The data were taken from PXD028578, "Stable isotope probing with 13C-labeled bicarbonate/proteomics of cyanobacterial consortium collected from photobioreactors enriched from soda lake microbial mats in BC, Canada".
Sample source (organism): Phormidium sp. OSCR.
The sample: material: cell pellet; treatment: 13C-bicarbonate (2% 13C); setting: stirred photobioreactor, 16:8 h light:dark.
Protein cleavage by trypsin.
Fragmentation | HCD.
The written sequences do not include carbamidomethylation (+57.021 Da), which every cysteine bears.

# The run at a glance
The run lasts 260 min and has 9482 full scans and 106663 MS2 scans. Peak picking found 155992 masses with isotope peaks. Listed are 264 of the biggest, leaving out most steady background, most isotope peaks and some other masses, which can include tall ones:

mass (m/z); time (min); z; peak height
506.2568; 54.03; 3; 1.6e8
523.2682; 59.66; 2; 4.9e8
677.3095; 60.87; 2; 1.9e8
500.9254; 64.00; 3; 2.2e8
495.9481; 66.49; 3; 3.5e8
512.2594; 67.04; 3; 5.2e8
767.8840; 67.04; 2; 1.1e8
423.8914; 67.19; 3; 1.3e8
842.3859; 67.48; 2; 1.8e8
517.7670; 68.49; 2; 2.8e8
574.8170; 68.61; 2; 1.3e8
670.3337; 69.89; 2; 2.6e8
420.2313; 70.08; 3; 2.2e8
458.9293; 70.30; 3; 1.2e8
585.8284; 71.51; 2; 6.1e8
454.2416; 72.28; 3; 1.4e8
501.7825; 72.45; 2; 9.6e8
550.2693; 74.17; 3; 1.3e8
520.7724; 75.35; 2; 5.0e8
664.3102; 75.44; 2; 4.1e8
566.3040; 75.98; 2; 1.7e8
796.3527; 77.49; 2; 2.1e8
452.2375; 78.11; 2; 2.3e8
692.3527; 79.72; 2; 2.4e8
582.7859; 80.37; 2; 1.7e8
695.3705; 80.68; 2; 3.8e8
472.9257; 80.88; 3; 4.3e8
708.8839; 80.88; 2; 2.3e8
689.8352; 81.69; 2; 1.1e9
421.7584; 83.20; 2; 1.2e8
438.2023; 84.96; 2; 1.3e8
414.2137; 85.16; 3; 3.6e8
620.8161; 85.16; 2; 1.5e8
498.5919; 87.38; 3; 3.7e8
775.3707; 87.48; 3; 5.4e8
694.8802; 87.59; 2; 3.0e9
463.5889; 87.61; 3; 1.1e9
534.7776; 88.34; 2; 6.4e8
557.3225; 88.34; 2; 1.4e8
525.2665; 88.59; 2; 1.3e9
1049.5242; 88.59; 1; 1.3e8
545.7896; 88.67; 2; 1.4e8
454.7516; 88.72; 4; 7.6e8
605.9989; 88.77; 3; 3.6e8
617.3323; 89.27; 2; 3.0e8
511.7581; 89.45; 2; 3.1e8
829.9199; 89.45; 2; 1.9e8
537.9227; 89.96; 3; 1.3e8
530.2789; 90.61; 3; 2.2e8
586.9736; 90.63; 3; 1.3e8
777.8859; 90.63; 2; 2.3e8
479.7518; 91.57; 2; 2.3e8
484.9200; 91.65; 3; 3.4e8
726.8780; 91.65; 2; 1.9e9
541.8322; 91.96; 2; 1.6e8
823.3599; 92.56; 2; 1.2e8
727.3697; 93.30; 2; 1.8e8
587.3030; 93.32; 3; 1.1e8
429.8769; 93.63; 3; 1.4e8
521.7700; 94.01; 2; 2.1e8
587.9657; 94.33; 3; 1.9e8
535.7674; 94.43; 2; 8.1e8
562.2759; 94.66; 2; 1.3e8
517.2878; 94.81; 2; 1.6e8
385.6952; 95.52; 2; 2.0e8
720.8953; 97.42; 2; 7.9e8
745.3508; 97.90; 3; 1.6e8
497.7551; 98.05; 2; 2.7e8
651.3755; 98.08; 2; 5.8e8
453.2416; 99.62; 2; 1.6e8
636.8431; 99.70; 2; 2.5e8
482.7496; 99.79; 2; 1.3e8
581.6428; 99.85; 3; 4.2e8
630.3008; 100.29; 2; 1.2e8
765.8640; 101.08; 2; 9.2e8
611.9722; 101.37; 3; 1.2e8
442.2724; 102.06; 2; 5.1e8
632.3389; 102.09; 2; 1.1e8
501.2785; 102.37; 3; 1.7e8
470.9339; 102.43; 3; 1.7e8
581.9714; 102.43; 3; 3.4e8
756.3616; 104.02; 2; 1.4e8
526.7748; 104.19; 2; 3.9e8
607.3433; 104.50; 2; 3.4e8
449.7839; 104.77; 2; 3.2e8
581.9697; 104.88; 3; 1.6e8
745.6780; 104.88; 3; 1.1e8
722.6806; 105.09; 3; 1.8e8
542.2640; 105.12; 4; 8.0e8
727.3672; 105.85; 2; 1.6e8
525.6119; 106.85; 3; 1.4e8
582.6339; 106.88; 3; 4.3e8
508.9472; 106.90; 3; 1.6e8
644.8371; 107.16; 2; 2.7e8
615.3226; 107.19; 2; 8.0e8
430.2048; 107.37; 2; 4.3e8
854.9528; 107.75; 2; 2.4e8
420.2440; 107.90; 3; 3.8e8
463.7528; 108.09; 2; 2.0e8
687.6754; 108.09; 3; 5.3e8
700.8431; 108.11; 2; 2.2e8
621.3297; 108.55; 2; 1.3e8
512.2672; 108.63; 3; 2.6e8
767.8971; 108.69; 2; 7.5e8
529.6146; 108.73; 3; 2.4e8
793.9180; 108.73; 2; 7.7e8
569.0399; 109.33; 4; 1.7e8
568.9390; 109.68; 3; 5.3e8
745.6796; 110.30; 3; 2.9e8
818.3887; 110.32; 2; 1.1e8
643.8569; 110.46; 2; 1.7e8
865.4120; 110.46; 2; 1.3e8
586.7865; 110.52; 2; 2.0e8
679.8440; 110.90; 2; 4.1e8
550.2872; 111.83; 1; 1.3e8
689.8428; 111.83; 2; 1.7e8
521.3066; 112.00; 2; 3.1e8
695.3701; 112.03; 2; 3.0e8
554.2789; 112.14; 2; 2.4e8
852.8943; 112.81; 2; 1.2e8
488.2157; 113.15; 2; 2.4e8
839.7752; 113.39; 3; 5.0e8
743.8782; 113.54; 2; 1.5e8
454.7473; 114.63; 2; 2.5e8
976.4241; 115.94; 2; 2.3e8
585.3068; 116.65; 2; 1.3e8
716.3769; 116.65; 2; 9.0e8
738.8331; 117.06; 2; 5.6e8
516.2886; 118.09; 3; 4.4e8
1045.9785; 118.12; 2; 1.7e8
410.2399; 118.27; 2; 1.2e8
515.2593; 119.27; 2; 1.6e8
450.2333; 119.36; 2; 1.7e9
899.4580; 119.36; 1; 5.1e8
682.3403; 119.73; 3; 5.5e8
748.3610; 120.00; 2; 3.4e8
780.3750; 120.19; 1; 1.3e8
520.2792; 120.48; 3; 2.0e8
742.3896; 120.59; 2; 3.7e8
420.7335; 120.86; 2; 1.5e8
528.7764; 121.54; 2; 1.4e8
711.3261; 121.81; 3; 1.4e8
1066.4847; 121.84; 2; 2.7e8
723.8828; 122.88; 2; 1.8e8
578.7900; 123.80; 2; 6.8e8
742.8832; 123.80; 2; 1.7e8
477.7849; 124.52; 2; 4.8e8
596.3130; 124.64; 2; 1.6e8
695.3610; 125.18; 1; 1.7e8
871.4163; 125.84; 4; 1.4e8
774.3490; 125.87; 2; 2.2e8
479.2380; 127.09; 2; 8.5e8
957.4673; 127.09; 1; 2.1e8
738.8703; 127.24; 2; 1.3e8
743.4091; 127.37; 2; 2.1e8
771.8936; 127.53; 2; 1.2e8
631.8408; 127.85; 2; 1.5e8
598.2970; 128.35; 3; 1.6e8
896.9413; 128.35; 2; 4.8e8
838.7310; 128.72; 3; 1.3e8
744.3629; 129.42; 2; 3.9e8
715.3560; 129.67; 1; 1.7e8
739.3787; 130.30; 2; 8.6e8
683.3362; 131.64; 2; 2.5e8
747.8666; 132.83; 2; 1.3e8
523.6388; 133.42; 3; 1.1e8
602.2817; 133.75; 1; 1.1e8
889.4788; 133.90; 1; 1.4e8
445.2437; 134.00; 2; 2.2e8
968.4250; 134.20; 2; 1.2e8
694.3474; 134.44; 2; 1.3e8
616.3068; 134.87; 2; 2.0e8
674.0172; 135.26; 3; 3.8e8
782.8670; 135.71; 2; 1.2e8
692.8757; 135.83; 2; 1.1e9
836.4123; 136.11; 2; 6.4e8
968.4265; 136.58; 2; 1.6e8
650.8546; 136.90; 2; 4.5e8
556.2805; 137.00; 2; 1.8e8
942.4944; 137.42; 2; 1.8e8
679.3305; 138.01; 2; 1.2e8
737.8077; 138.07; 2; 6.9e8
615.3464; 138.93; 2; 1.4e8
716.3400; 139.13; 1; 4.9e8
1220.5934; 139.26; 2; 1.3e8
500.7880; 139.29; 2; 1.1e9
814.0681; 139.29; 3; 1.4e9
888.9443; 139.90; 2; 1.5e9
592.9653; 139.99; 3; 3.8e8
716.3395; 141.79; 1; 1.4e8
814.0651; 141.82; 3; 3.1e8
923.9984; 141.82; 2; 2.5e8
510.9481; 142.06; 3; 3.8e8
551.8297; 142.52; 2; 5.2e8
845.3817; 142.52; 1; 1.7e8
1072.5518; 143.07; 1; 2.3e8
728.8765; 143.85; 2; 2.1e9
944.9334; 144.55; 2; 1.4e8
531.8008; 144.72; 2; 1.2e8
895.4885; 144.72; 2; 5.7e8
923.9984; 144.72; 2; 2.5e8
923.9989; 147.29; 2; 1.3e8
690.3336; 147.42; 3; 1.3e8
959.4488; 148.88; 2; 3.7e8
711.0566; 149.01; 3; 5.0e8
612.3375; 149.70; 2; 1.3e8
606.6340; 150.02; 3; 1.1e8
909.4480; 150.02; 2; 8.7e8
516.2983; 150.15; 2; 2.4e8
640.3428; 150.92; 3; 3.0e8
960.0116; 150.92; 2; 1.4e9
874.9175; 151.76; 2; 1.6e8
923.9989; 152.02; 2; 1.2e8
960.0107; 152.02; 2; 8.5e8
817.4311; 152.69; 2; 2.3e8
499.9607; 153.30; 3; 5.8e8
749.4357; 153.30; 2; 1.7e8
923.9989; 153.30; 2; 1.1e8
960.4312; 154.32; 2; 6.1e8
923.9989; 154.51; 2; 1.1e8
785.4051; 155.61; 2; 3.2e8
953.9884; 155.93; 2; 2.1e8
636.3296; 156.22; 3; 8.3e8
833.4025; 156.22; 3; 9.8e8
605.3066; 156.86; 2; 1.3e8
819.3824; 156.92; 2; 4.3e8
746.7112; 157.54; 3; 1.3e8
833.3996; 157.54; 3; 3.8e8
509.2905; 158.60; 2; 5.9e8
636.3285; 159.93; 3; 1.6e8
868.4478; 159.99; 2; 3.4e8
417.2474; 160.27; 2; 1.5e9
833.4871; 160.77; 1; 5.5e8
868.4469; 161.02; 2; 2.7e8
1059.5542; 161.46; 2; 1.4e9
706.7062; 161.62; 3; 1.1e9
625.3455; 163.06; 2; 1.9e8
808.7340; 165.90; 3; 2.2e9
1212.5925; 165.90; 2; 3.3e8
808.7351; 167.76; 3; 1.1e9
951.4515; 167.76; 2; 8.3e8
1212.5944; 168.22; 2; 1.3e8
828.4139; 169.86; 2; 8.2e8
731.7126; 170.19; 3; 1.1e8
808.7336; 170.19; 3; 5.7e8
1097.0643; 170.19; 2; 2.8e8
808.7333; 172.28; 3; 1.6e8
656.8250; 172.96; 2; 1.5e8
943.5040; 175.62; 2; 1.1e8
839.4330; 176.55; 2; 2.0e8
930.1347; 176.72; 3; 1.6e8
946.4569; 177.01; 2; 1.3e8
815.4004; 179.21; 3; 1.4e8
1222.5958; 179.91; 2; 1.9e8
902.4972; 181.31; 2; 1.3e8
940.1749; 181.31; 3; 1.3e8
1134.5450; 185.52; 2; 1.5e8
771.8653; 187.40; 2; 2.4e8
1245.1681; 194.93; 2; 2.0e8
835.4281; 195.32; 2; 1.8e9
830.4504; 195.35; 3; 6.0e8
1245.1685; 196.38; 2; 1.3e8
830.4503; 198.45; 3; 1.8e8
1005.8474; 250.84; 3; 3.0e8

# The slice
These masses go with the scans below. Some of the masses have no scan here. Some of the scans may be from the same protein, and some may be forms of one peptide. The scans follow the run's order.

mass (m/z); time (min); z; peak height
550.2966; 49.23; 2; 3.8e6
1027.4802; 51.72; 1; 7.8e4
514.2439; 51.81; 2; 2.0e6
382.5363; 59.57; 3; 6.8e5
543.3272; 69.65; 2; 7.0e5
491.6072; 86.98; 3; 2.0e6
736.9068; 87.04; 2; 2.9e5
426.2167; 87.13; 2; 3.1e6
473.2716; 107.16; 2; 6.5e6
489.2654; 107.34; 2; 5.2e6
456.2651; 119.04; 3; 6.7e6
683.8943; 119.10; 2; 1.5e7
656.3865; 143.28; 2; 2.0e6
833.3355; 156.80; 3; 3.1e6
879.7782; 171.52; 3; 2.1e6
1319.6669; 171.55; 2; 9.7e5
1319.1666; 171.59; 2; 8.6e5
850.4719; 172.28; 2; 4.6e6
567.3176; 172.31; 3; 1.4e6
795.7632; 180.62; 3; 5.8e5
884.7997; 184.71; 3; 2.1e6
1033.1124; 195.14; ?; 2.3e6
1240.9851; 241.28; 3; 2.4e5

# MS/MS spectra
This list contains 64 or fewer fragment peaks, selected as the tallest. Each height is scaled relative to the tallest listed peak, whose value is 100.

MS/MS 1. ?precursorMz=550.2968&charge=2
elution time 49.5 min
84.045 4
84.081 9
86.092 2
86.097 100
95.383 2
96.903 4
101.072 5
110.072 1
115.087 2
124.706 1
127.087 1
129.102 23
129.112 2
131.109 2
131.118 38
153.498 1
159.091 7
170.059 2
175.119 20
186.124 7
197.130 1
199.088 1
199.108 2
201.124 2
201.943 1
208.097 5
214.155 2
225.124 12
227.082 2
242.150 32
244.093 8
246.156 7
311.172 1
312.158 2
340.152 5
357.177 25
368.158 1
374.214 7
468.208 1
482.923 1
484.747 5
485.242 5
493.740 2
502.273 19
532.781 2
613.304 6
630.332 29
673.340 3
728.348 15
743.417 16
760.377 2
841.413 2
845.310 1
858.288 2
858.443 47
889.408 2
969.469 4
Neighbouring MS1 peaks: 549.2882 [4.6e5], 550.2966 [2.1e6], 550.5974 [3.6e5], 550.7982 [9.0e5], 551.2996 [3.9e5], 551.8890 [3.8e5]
Proposed peptide: LQDIQQQAR
Probability: 99%
Peak labels: immonium Q-NH3 at 84.045 | immonium L/I at 86.097 | immonium Q at 101.072 | immonium R at 129.112 | y1 at 175.119 | a2 at 214.155 | b2-NH3 at 225.124 | b2 at 242.150 | internal QD at 244.093 | y2 at 246.156 | b3-NH3 at 340.152 | b3 at 357.177 | y3 at 374.214 | y8-H2O^2 at 484.747 | y4-NH3 at 485.242 | y4 at 502.273 | y5-NH3 at 613.304 | y5 at 630.332 | y6 at 743.417 | y7-NH3 at 841.413 | y7 at 858.443 | y8-NH3 at 969.469

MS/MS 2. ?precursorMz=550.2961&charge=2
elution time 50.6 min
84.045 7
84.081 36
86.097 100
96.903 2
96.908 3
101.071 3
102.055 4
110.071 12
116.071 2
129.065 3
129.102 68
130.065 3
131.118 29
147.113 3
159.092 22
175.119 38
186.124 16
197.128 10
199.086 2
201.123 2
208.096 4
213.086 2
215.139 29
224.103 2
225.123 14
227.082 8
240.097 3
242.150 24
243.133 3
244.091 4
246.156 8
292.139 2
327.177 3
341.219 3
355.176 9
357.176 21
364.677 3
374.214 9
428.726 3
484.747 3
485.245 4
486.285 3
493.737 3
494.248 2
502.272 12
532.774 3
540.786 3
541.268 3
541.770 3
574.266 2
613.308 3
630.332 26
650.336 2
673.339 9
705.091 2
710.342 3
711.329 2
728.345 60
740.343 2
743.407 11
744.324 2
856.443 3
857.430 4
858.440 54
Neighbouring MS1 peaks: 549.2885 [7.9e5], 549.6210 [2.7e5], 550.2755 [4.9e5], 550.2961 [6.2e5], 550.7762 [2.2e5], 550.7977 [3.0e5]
Same precursor as scan 1. The peaks in common include that scan's b2, b3, y1, y2, y3, y4, y5 and y7.
Proposed peptide: LQDIQQQAR
Probability: 99%
Peak labels: immonium Q-NH3 at 84.045 | immonium L/I at 86.097 | immonium Q at 101.071 | y1 at 175.119 | b2-NH3 at 225.123 | b2 at 242.150 | internal QD at 244.091 | y2 at 246.156 | b3 at 357.176 | y3 at 374.214 | y8-H2O^2 at 484.747 | y4-NH3 at 485.245 | y4 at 502.272 | y5-NH3 at 613.308 | y5 at 630.332 | y7 at 858.440

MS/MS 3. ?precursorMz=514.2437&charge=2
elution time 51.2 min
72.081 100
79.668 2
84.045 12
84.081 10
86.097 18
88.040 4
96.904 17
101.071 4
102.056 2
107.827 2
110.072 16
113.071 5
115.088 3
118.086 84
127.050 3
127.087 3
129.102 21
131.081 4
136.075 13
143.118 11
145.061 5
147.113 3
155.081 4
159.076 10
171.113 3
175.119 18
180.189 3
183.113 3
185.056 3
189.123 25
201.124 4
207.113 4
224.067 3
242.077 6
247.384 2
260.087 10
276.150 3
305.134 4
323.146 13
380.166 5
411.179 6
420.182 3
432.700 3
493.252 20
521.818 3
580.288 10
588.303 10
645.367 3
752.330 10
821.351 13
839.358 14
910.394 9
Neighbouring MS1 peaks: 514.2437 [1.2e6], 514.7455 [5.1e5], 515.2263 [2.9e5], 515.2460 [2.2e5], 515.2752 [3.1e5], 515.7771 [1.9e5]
Proposed peptide: ANHGLSGDSAV
Probability: 99%
Peak labels: immonium V at 72.081 | immonium L/I at 86.097 | immonium D at 88.040 | immonium H at 110.072 | y1 at 118.086 | internal SG-H2O at 127.050 | internal SA-CO at 131.081 | internal SG at 145.061 | internal SA at 159.076 | y2-H2O at 171.113 | internal LS-H2O at 183.113 | y2 at 189.123 | internal LS at 201.124 | internal SGD-H2O at 242.077 | internal SGD at 260.087 | y3 at 276.150 | b3-H2O at 305.134 | b3 at 323.146 | b4 at 380.166 | b9-H2O^2 at 411.179 | b9^2 at 420.182 | b5 at 493.252 | b6 at 580.288 | b8 at 752.330 | b9-H2O at 821.351 | b9 at 839.358 | b10 at 910.394

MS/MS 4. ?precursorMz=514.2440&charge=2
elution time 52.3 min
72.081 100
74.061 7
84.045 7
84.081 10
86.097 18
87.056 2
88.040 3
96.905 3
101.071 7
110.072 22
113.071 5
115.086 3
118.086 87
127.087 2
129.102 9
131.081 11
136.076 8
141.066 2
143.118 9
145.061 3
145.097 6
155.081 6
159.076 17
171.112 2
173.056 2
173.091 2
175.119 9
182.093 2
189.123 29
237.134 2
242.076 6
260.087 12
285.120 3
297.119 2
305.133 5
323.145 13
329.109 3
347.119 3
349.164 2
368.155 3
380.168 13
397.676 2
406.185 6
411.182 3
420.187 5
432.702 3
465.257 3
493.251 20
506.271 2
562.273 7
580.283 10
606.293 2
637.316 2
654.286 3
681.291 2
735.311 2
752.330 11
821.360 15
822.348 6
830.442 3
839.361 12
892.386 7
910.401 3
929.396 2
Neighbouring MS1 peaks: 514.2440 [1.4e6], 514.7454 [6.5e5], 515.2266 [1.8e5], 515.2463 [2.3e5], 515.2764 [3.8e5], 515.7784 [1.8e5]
Same precursor as scan 3. The peaks in common include that scan's b5, b6, b8, b9, b9^2, b10, y1 and y2.
Proposed peptide: ANHGLSGDSAV
Probability: 99%
Peak labels: immonium V at 72.081 | immonium L/I at 86.097 | immonium N at 87.056 | immonium D at 88.040 | immonium H at 110.072 | y1 at 118.086 | internal SA-CO at 131.081 | internal SA-H2O at 141.066 | internal SG at 145.061 | internal SA at 159.076 | y2-H2O at 171.112 | internal GD at 173.056 | y2 at 189.123 | internal SGD-H2O at 242.076 | internal SGD at 260.087 | b3-H2O at 305.133 | b3 at 323.145 | internal SGDS at 347.119 | b8-NH3^2 at 368.155 | b4 at 380.168 | b9-H2O^2 at 411.182 | b9^2 at 420.187 | a5 at 465.257 | b5 at 493.251 | b6-H2O at 562.273 | b6 at 580.283 | b8-NH3 at 735.311 | b8 at 752.330 | b9-H2O at 821.360 | b9-NH3 at 822.348 | b9 at 839.361 | b10-H2O at 892.386 | b10 at 910.401

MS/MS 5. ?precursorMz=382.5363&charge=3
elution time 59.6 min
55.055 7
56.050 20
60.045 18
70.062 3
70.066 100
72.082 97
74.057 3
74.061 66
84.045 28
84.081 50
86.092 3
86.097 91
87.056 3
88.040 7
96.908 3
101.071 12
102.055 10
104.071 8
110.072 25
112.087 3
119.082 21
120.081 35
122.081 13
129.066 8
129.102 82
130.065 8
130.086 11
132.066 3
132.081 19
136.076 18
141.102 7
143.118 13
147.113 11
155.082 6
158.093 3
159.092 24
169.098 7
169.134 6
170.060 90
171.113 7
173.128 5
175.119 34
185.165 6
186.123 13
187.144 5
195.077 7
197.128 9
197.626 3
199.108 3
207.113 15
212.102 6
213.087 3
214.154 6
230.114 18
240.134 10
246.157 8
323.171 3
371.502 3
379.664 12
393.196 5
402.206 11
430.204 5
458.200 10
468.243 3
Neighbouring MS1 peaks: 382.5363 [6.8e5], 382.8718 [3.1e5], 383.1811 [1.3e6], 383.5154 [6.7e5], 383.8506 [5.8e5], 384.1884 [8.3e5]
Proposed peptide: TQIPTHFSSK
Probability: 80%
Next best: other - 20%
Peak labels: immonium S at 60.045 | immonium P at 70.066 | y1^2 at 74.061 | immonium Q-NH3 at 84.045 | immonium K-NH3 at 84.081 | immonium L/I at 86.097 | immonium Q at 101.071 | immonium H at 110.072 | immonium F at 120.081 | y1-H2O at 129.102 | y1-NH3 at 130.086 | y1 at 147.113 | b2-H2O at 212.102 | b2-NH3 at 213.087 | b2 at 230.114 | y7-H2O^2 at 393.196 | y7^2 at 402.206 | y4 at 468.243

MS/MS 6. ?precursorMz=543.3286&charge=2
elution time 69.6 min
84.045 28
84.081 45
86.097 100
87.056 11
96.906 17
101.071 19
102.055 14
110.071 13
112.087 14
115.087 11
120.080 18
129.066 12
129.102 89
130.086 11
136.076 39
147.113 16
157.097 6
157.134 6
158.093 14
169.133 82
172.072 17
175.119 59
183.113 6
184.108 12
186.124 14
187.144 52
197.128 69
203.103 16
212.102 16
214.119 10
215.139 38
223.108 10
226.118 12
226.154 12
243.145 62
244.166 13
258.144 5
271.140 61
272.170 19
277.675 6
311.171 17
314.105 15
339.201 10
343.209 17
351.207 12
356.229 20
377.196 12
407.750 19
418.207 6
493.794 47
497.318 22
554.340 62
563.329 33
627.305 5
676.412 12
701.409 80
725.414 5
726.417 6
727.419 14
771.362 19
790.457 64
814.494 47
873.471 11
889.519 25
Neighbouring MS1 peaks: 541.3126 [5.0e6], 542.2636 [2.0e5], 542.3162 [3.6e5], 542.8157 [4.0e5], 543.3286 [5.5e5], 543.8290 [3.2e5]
Proposed peptide: VPVNIYRPK
Probability: 99%
Peak labels: immonium K-NH3 at 84.081 | immonium L/I at 86.097 | immonium N at 87.056 | immonium R-NH3 at 112.087 | y1-H2O at 129.102 | y1-NH3 at 130.086 | immonium Y at 136.076 | y1 at 147.113 | a2 at 169.133 | b2 at 197.128 | y2-H2O at 226.154 | y2 at 244.166 | internal PVN at 311.171 | y8^2 at 493.794 | y4 at 563.329 | y5 at 676.412 | y6 at 790.457 | y7 at 889.519

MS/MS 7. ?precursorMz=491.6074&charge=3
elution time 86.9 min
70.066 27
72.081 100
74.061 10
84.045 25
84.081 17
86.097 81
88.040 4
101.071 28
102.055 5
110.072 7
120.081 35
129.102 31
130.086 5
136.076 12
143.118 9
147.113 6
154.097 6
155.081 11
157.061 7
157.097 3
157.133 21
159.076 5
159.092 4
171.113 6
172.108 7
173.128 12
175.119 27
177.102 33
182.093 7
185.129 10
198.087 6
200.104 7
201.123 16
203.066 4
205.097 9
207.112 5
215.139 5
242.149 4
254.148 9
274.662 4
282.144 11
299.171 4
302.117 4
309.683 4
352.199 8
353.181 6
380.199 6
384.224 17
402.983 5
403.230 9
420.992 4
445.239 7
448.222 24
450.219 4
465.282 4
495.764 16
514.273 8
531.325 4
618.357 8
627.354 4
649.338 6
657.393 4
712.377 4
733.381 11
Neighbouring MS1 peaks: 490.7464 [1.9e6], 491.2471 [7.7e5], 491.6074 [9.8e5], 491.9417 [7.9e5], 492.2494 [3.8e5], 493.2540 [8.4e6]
Proposed peptide: QAVAITGVDSKLDR
Probability: 99%
Peak labels: immonium V at 72.081 | immonium T at 74.061 | immonium Q-NH3 at 84.045 | immonium K-NH3 at 84.081 | immonium L/I at 86.097 | immonium D at 88.040 | a1 at 101.071 | internal GV-CO at 129.102 | internal AV-CO at 143.118 | internal GV at 157.097 | internal AI-CO at 157.133 | internal TG at 159.076 | internal AV at 171.113 | a2 at 172.108 | y1 at 175.119 | b2-H2O at 182.093 | internal AI at 185.129 | b2 at 200.104 | internal DS at 203.066 | internal IT at 215.139 | internal AVA at 242.149 | b3-NH3 at 282.144 | b3 at 299.171 | y5^2 at 309.683 | b4-H2O at 352.199 | b4-NH3 at 353.181 | y3 at 403.230 | y8^2 at 445.239 | b5-H2O at 465.282 | y9^2 at 495.764 | y4 at 531.325 | y5 at 618.357 | y6 at 733.381

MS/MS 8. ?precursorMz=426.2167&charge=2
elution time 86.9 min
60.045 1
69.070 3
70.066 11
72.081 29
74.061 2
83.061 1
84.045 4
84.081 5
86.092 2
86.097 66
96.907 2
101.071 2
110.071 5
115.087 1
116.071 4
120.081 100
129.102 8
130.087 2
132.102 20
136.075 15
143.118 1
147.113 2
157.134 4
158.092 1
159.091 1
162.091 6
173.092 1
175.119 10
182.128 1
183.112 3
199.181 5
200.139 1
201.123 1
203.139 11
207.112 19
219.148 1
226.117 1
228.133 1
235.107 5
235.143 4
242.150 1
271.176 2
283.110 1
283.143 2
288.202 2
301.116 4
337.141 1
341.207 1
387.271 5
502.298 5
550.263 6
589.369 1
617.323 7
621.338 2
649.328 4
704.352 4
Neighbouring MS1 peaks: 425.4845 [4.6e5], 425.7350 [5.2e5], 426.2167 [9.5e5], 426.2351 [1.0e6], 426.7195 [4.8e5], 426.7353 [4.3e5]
Proposed peptide: FSDDVLR
Probability: 80%
Next best: YADDVLR - 15%
Peak labels, assuming the first: immonium S at 60.045 | immonium V at 72.081 | immonium L/I at 86.097 | immonium F at 120.081 | y1-NH3 at 158.092 | y1 at 175.119 | a2 at 207.112 | b2 at 235.107 | y2-NH3 at 271.176 | y2 at 288.202 | y3 at 387.271 | y4 at 502.298 | y5 at 617.323 | y6 at 704.352

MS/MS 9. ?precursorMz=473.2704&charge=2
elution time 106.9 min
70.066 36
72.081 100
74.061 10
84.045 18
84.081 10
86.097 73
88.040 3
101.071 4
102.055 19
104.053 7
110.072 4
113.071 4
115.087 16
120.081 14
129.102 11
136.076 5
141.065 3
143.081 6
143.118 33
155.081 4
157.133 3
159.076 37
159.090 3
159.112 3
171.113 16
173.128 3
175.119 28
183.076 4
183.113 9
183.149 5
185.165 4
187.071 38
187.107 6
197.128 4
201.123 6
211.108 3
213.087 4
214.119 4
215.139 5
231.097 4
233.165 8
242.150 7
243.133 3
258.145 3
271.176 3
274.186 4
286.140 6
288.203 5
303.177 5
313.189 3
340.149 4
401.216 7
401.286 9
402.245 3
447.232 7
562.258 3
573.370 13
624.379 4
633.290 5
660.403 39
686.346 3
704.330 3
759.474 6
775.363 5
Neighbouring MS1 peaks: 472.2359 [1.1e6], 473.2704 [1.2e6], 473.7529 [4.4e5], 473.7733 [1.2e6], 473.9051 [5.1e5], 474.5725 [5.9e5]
Proposed peptide: DAVSTALLR
Probability: 98%
Peak labels: immonium V at 72.081 | immonium T at 74.061 | immonium L/I at 86.097 | a1 at 88.040 | internal AV-CO at 143.118 | a2 at 159.076 | internal VS-CO at 159.112 | internal AV at 171.113 | y1 at 175.119 | b2 at 187.071 | internal VS at 187.107 | a3 at 258.145 | y2-NH3 at 271.176 | b3 at 286.140 | y2 at 288.203 | y3 at 401.286 | y5 at 573.370 | y6 at 660.403 | y7 at 759.474

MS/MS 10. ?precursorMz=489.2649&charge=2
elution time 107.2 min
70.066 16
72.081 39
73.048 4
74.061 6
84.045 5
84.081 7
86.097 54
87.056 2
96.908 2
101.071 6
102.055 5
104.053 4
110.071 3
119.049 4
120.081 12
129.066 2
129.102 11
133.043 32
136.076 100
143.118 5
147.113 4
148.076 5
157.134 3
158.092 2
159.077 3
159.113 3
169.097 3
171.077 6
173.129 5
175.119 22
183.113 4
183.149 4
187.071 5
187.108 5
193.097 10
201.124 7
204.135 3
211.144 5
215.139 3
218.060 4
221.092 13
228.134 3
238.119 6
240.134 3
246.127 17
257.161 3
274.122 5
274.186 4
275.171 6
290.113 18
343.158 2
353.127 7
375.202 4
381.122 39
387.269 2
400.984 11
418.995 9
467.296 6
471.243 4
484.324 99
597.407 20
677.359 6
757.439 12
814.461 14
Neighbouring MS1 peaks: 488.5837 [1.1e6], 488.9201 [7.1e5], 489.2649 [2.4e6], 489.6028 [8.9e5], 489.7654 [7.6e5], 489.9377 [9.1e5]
Proposed peptide: YGCLPIVR
Probability: 99%
Peak labels: immonium P at 70.066 | immonium V at 72.081 | immonium L/I at 86.097 | immonium C(cam) at 133.043 | immonium Y at 136.076 | y1-NH3 at 158.092 | y1 at 175.119 | internal LP-CO at 183.149 | a2 at 193.097 | internal LP at 211.144 | internal GC at 218.060 | b2 at 221.092 | internal CL-CO at 246.127 | y2-NH3 at 257.161 | internal CL at 274.122 | y2 at 274.186 | a3 at 353.127 | b3 at 381.122 | y3 at 387.269 | y4-NH3 at 467.296 | y4 at 484.324 | y5 at 597.407 | y6 at 757.439 | y7 at 814.461

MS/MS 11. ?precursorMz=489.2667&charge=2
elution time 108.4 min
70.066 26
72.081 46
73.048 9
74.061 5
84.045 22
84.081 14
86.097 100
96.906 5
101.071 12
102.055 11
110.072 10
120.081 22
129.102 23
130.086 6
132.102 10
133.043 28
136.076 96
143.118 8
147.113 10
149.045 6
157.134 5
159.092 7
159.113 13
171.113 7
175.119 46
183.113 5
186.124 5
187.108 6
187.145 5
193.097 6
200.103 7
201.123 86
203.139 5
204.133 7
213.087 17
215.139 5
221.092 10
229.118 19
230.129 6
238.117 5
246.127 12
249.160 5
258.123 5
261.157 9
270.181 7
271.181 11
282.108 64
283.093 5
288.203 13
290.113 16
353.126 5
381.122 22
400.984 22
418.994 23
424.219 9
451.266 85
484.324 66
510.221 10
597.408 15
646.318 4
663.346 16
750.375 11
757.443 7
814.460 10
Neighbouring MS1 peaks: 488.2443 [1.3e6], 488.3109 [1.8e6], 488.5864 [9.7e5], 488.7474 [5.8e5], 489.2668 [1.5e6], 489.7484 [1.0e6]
Same precursor as scan 10. Recurring here: that scan's b2, b3, y1, y4, y5, y6 and y7.
Proposed peptide: YGCLPIVR
Probability: 99%
Peak labels: immonium P at 70.066 | immonium V at 72.081 | immonium L/I at 86.097 | immonium C(cam) at 133.043 | immonium Y at 136.076 | y1 at 175.119 | a2 at 193.097 | b2 at 221.092 | a3 at 353.126 | b3 at 381.122 | y4 at 484.324 | y5 at 597.408 | y6 at 757.443 | y7 at 814.460

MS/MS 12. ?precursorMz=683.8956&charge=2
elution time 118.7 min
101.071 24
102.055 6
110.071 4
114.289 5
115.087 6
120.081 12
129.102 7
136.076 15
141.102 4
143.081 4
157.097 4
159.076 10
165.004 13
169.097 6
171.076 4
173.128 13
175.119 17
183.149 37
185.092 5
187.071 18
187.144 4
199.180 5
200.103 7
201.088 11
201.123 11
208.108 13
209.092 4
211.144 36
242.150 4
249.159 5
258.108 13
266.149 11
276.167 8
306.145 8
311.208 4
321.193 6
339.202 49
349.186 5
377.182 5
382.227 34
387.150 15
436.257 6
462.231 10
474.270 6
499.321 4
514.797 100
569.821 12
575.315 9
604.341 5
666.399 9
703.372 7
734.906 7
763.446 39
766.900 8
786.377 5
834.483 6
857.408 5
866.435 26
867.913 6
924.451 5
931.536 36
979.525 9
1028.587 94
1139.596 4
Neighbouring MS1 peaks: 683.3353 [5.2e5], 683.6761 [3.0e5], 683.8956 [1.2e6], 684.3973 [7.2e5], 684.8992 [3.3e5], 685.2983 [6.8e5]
Proposed peptide: PIQPPAPPPISPR
Probability: 99%
Peak labels: immonium Q at 101.071 | internal PA-CO at 141.102 | internal SP-CO at 157.097 | internal PA at 169.097 | internal IS-CO at 173.128 | y1 at 175.119 | a2 at 183.149 | internal SP at 185.092 | internal IS at 201.123 | b2 at 211.144 | internal IQ at 242.150 | internal PPA at 266.149 | a3 at 311.208 | b3-H2O at 321.193 | b3 at 339.202 | y7^2 at 382.227 | b4 at 436.257 | y10^2 at 514.797 | y11-H2O^2 at 569.821 | b6 at 604.341 | y6 at 666.399 | y7 at 763.446 | y8 at 834.483 | y9 at 931.536 | y10 at 1028.587

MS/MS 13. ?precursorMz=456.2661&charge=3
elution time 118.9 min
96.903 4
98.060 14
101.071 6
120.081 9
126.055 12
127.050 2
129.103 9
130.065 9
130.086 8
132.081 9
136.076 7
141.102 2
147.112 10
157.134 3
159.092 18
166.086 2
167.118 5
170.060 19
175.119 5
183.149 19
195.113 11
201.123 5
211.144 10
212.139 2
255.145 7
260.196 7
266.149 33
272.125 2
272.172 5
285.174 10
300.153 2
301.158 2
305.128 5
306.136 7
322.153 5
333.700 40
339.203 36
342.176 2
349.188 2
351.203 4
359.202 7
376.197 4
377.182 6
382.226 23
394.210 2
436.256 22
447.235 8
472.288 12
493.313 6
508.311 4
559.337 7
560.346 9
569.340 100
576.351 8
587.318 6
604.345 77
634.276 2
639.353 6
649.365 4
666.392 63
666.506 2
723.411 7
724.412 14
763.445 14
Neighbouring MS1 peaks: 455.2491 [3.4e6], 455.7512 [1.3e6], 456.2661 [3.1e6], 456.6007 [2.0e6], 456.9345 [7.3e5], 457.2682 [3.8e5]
The same neutral mass as scan 12, at another charge and at about the same time. Recurring here: that scan's b2, b3, b4, b6, y1, y6, y7 and y7^2.
Proposed peptide: PIQPPAPPPISPR
Probability: 99%
Peak labels: immonium Q at 101.071 | internal PP-CO at 167.118 | y1 at 175.119 | a2 at 183.149 | internal PP at 195.113 | internal IS at 201.123 | b2 at 211.144 | y2-NH3 at 255.145 | internal PPA at 266.149 | y2 at 272.172 | y5^2 at 285.174 | y6^2 at 333.700 | b3 at 339.203 | y3-NH3 at 342.176 | y3 at 359.202 | y7^2 at 382.226 | internal QPPA at 394.210 | b4 at 436.256 | y4 at 472.288 | y5 at 569.340 | a6 at 576.351 | b6-NH3 at 587.318 | b6 at 604.345 | y6-NH3 at 649.365 | y6 at 666.392 | y7 at 763.445

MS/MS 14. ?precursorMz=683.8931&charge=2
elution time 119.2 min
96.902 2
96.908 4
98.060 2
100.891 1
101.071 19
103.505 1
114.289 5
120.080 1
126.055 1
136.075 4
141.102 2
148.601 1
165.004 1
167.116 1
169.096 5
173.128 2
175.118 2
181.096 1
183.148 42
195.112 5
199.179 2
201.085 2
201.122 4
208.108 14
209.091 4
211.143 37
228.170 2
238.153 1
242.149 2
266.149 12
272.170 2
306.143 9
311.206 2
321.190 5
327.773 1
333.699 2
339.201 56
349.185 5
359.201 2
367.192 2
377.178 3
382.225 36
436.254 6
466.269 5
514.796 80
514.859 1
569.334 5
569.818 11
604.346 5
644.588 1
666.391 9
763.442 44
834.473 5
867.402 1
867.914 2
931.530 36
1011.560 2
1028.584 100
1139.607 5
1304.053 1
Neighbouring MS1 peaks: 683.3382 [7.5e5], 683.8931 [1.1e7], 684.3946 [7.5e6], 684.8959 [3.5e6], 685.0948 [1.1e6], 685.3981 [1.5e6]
Same neutral mass as scan 13, at another charge and at about the same time. Shared peaks include that scan's y1, y2, y3, y5, y6, y6^2, y7 and y7^2.
Proposed peptide: PIQPPAPPPISPR
Probability: 99%
Peak labels: immonium Q at 101.071 | internal PA-CO at 141.102 | internal PP-CO at 167.116 | internal PA at 169.096 | internal IS-CO at 173.128 | y1 at 175.118 | a2 at 183.148 | internal PP at 195.112 | internal IS at 201.122 | b2 at 211.143 | internal IQ at 242.149 | internal PPA at 266.149 | y2 at 272.170 | a3 at 311.206 | b3-H2O at 321.190 | y6^2 at 333.699 | b3 at 339.201 | y3 at 359.201 | y7^2 at 382.225 | b4 at 436.254 | y9^2 at 466.269 | y10^2 at 514.796 | y5 at 569.334 | y11-H2O^2 at 569.818 | b6 at 604.346 | y6 at 666.391 | y7 at 763.442 | y8 at 834.473 | y9 at 931.530 | y10-NH3 at 1011.560 | y10 at 1028.584 | y11-NH3 at 1139.607

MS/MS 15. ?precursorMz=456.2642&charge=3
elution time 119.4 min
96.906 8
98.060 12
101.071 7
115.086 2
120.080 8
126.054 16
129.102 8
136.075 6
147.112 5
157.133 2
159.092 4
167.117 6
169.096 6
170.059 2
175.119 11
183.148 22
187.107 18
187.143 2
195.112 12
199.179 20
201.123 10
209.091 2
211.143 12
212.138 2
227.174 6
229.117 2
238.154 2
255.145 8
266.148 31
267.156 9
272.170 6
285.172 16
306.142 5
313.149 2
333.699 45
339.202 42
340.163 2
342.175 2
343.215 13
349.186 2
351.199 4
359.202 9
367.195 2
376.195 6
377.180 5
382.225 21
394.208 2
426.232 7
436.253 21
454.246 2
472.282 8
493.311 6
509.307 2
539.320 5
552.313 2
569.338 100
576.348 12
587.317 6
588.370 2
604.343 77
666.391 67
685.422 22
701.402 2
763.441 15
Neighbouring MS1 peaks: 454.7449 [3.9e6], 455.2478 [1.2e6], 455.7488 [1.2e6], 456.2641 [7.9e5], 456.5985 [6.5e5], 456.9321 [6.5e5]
The same neutral mass as scan 14, at another charge and at about the same time. The peaks in common include that scan's y1, y2, y3, y5, y6, y6^2, y7 and y7^2.
Proposed peptide: PIQPPAPPPISPR
Probability: 99%
Peak labels: immonium Q at 101.071 | internal PP-CO at 167.117 | internal PA at 169.096 | y1 at 175.119 | a2 at 183.148 | internal PP at 195.112 | internal IS at 201.123 | b2 at 211.143 | y2-NH3 at 255.145 | internal PPA at 266.148 | y2 at 272.170 | y5^2 at 285.172 | y6^2 at 333.699 | b3 at 339.202 | y3-NH3 at 342.175 | y3 at 359.202 | y7^2 at 382.225 | internal QPPA at 394.208 | b4 at 436.253 | y4 at 472.282 | y5-NH3 at 552.313 | y5 at 569.338 | a6 at 576.348 | b6-NH3 at 587.317 | b6 at 604.343 | y6 at 666.391 | y7 at 763.441

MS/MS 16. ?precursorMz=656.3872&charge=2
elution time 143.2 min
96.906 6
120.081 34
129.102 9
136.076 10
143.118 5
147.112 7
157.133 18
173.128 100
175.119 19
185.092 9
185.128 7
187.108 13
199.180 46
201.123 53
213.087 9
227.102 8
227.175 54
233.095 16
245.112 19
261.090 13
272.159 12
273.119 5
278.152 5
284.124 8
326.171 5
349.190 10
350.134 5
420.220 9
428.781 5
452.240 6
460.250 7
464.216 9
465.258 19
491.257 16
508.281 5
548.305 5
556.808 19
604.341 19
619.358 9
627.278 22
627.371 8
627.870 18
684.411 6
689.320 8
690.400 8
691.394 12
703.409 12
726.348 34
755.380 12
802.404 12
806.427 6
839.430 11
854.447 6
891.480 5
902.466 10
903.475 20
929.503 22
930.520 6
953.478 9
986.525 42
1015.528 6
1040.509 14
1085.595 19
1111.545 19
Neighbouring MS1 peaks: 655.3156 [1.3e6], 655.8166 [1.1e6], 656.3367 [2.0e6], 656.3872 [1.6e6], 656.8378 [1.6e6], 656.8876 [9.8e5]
Proposed peptide: LLVGPEVLAGSTR
Probability: 99%
Peak labels: y1 at 175.119 | a2 at 199.180 | b2 at 227.175 | internal GPE at 284.124 | internal PEV at 326.171 | y4 at 420.220 | y9^2 at 465.258 | y5 at 491.257 | y6 at 604.341 | y7 at 703.409 | y9 at 929.503 | y10 at 986.525 | y11 at 1085.595
Apparently also in the isolation window: SLASNIVYDAMK [z=2] - y1 at 147.112 | b2 at 201.123 | b3 at 272.159 | y2 at 278.152 | y3 at 349.190 | y4 at 464.216 | y5 at 627.278 | y6 at 726.348 | y7 at 839.430 | y8 at 953.478 | y9 at 1040.509 | y10 at 1111.545

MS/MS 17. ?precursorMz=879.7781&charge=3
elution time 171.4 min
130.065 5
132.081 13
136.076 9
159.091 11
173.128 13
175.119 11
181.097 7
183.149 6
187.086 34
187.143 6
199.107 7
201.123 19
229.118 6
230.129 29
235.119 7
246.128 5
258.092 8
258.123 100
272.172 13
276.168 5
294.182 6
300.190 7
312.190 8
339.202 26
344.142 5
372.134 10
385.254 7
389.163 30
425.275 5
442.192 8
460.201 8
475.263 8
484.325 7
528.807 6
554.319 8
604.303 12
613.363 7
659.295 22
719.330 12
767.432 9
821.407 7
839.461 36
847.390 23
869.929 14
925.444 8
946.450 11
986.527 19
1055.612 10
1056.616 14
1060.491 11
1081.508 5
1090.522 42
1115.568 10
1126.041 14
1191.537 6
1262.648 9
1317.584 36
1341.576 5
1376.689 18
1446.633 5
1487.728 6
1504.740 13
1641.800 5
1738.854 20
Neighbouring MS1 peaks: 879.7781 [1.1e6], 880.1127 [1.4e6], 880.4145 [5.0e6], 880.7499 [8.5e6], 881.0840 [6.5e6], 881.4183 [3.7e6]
Proposed peptide: SLVEPLQPTLIEPCNVQDEAQTR
Probability: 99%
Peak labels: a2 at 173.128 | y1 at 175.119 | b2 at 201.123 | y2 at 276.168 | internal PTL-H2O at 294.182 | b3 at 300.190 | internal PTL at 312.190 | internal PLQ at 339.202 | internal PCN at 372.134 | internal PTLI at 425.275 | y4 at 475.263 | internal PTLIE at 554.319 | y5 at 604.303 | y11^2 at 659.295 | y6 at 719.330 | b7 at 767.432 | y7 at 847.390 | y8 at 946.450 | y9 at 1060.491 | y11 at 1317.584 | y12 at 1446.633
Apparently also in the isolation window: AWMAPTDQPHQNFEFPEEVLPR [z=3] - b2 at 258.123 | y2 at 272.172 | y3 at 385.254 | b3 at 389.163 | b4 at 460.201 | y4 at 484.325 | y5 at 613.363 | y7 at 839.461 | y8 at 986.527 | y9 at 1115.568 | y10 at 1262.648 | y11 at 1376.689 | y12 at 1504.740 | y13 at 1641.800 | y14 at 1738.854

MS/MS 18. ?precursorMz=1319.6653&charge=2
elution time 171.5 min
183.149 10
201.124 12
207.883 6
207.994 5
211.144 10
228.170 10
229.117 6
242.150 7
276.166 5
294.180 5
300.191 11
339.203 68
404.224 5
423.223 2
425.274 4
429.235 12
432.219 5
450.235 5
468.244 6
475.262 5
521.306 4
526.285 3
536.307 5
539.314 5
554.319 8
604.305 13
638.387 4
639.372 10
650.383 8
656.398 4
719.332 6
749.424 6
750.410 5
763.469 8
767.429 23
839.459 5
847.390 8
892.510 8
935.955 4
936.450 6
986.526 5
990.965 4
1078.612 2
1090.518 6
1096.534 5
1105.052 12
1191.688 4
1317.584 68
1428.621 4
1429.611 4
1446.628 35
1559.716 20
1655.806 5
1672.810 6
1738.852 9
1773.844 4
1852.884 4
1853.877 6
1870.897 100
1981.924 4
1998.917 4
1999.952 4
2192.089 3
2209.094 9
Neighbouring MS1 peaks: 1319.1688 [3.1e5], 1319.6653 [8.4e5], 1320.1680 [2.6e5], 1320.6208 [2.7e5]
Proposed peptide: SLVEPLQPTLIEPCNVQDEAQTR isolated at M+1
Probability: 99%
Peak labels: internal PL-CO at 183.149 | b2 at 201.124 | internal PL at 211.144 | internal VE at 229.117 | internal LQ at 242.150 | y2 at 276.166 | b3 at 300.191 | internal PLQ at 339.203 | y3 at 404.224 | internal PTLI at 425.274 | b4 at 429.235 | internal EPLQ at 468.244 | y4 at 475.262 | b5 at 526.285 | internal PTLIE at 554.319 | y5 at 604.305 | b6 at 639.372 | internal PLQPTL at 650.383 | y6 at 719.332 | b7-H2O at 749.424 | b7-NH3 at 750.410 | b7 at 767.429 | y7 at 847.390 | y16^2 at 935.955 | y16^2 M+1 at 936.450 | b10 at 1078.612 | y19-NH3^2 at 1096.534 | y19^2 at 1105.052 | b11 at 1191.688 | y11 at 1317.584 | y12-H2O at 1428.621 | y12-NH3 at 1429.611 | y12 at 1446.628 | y13 at 1559.716 | y14 at 1672.810 | y15 at 1773.844 | y16-H2O at 1852.884 | y16-NH3 at 1853.877 | y16 at 1870.897 | y17-NH3 at 1981.924 | y19 at 2209.094

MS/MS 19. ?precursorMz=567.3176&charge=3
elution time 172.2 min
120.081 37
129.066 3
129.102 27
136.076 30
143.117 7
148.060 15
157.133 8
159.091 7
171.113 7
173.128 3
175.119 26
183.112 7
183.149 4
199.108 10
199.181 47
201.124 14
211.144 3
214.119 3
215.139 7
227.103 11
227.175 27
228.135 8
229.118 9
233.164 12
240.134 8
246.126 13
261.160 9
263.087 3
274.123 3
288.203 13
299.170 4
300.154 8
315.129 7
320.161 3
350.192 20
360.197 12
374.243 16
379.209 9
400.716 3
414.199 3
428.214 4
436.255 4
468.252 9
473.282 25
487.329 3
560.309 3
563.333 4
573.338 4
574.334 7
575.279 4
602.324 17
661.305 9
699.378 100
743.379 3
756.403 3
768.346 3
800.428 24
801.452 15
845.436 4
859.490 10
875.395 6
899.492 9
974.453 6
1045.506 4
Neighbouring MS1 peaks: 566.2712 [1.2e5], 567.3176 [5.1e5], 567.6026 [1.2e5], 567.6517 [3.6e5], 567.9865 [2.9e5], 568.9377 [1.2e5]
Proposed peptide: IIFLGEQVTPELANR
Probability: 99%
Peak labels: immonium F at 120.081 | internal LG-CO at 143.117 | internal LG at 171.113 | internal VT-CO at 173.128 | y1 at 175.119 | internal VT-H2O at 183.112 | internal TP at 199.108 | a2 at 199.181 | internal VT at 201.124 | internal PE at 227.103 | b2 at 227.175 | internal QV at 228.135 | internal IF-CO at 233.164 | internal IF at 261.160 | internal LAN at 299.170 | internal LGE at 300.154 | internal GEQ at 315.129 | y6^2 at 350.192 | y3 at 360.197 | b3 at 374.243 | y7^2 at 400.716 | internal GEQV at 414.199 | internal LGEQ at 428.214 | y4 at 473.282 | b4 at 487.329 | y5 at 602.324 | y6 at 699.378 | y7 at 800.428 | b7 at 801.452 | y8 at 899.492

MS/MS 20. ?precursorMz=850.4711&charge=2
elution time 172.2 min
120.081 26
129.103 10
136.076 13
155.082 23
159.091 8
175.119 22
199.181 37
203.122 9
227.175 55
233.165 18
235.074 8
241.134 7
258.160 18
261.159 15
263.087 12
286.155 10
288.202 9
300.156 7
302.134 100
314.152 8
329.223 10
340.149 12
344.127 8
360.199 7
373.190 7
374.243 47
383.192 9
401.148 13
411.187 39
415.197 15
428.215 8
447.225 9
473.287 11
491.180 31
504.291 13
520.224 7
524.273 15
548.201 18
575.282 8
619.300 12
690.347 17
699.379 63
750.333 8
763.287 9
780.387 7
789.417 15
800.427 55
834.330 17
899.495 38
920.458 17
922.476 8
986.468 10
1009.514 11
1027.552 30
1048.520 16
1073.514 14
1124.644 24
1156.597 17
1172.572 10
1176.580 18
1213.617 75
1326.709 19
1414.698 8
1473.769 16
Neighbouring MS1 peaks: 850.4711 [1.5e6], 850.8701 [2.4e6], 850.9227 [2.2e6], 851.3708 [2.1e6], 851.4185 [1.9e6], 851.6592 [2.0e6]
The same neutral mass as scan 19, at another charge and at about the same time. The peaks in common include that scan's b2, b3, y1, y3, y4, y6, y7 and y8.
Proposed peptide: IIFLGEQVTPELANR
Probability: 99%
Peak labels: immonium F at 120.081 | y1 at 175.119 | a2 at 199.181 | b2 at 227.175 | internal IF-CO at 233.165 | internal IF at 261.159 | internal LGE at 300.156 | y3 at 360.199 | b3 at 374.243 | internal LGEQ at 428.215 | internal FLGE at 447.225 | y4 at 473.287 | y6 at 699.379 | y7 at 800.427 | y8 at 899.495 | y9 at 1027.552 | y10 at 1156.597 | y11 at 1213.617 | y12 at 1326.709 | y13 at 1473.769

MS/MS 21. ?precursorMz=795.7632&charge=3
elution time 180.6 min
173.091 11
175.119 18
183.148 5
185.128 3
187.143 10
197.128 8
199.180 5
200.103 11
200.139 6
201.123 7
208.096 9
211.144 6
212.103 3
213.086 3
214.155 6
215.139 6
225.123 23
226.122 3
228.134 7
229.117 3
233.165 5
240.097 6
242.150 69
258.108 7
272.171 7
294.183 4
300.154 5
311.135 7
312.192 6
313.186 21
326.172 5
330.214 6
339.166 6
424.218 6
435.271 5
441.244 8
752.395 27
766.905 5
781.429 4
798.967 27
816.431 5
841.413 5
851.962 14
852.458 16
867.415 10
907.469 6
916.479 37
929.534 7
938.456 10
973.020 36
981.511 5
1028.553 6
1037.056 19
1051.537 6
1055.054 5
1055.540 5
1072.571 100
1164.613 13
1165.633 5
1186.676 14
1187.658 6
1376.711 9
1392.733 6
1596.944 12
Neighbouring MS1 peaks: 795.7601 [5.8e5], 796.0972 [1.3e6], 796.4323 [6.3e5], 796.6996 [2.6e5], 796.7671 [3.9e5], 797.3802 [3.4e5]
Proposed peptide: LQAQIEAVRPDLLADTSEFIR
Probability: 99%
Peak labels: y1 at 175.119 | internal LA at 185.128 | internal QA at 200.103 | internal DL-CO at 201.123 | internal PD at 213.086 | a2 at 214.155 | b2-NH3 at 225.123 | internal DL at 229.117 | b2 at 242.150 | internal EAV at 300.154 | b3 at 313.186 | y5^2 at 326.172 | b4-NH3 at 424.218 | y3 at 435.271 | b4 at 441.244 | y6 at 752.395 | y13^2 at 766.905 | y14^2 at 816.431 | y15^2 at 851.962 | y15^2 M+1 at 852.458 | y7 at 867.415 | y16-H2O^2 at 907.469 | y16^2 at 916.479 | y8 at 938.456 | y17^2 at 973.020 | y18^2 at 1037.056 | y9 at 1051.537 | y19^2 at 1072.571 | y10 at 1164.613 | y12 at 1376.711

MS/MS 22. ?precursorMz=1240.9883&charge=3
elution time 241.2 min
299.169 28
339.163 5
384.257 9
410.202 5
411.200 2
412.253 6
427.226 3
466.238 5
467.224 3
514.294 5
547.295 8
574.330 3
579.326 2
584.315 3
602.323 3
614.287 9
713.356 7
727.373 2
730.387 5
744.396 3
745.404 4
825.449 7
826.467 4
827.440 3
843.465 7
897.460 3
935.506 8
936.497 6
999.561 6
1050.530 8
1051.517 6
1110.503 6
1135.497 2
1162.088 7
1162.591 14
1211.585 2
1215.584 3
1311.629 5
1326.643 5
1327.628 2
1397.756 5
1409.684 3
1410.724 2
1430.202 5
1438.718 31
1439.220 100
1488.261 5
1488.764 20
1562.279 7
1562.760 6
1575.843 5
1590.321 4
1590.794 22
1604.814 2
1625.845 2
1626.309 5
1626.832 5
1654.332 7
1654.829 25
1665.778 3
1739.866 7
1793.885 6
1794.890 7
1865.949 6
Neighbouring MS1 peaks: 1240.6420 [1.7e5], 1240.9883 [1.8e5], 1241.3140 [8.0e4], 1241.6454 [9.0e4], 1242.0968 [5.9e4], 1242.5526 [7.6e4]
Proposed peptide: IQGIGAGFVPEVLDTSLIDEVVTVTDDEAIAYGRR isolated at M+2
Probability: 90%
Peak labels: b3 at 299.169 | a4 at 384.257 | b4 at 412.253 | b7-H2O at 579.326 | b8-NH3 at 727.373 | b8 at 744.396 | b8 M+1 at 745.404 | b9-H2O at 825.449 | b9 at 843.465 | y16^2 at 897.460 | y8 at 935.506 | y9 at 1050.530 | y21^2 at 1162.088 | y21^2 M+1 at 1162.591 | y26-NH3^2 at 1430.202 | y26^2 at 1438.718 | y26^2 M+1 at 1439.220 | y27^2 at 1488.261 | y27^2 M+1 at 1488.764 | y29^2 at 1590.321 | y30^2 at 1625.845 | y31^2 at 1654.332 | y31^2 M+1 at 1654.829 | y16 at 1793.885 | y34-NH3^2 at 1794.890

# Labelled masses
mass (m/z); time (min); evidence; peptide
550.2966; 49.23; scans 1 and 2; LQDIQQQAR
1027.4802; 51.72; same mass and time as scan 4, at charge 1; ANHGLSGDSAV
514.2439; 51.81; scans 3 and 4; ANHGLSGDSAV
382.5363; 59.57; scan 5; TQIPTHFSSK (uncertain)
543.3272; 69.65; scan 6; VPVNIYRPK
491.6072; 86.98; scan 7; QAVAITGVDSKLDR
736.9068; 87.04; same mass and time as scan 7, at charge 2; QAVAITGVDSKLDR
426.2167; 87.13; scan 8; FSDDVLR (uncertain)
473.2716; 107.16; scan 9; DAVSTALLR
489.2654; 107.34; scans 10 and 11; YGCLPIVR
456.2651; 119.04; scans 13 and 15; PIQPPAPPPISPR
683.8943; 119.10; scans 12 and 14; PIQPPAPPPISPR
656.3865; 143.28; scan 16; LLVGPEVLAGSTR
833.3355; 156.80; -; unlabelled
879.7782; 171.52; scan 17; SLVEPLQPTLIEPCNVQDEAQTR
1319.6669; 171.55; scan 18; SLVEPLQPTLIEPCNVQDEAQTR isolated at M+1
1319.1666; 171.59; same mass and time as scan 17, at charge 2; SLVEPLQPTLIEPCNVQDEAQTR
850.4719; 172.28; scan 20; IIFLGEQVTPELANR
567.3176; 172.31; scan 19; IIFLGEQVTPELANR
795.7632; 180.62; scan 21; LQAQIEAVRPDLLADTSEFIR
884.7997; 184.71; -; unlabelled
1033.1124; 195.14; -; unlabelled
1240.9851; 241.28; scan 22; IQGIGAGFVPEVLDTSLIDEVVTVTDDEAIAYGRR isolated at M+2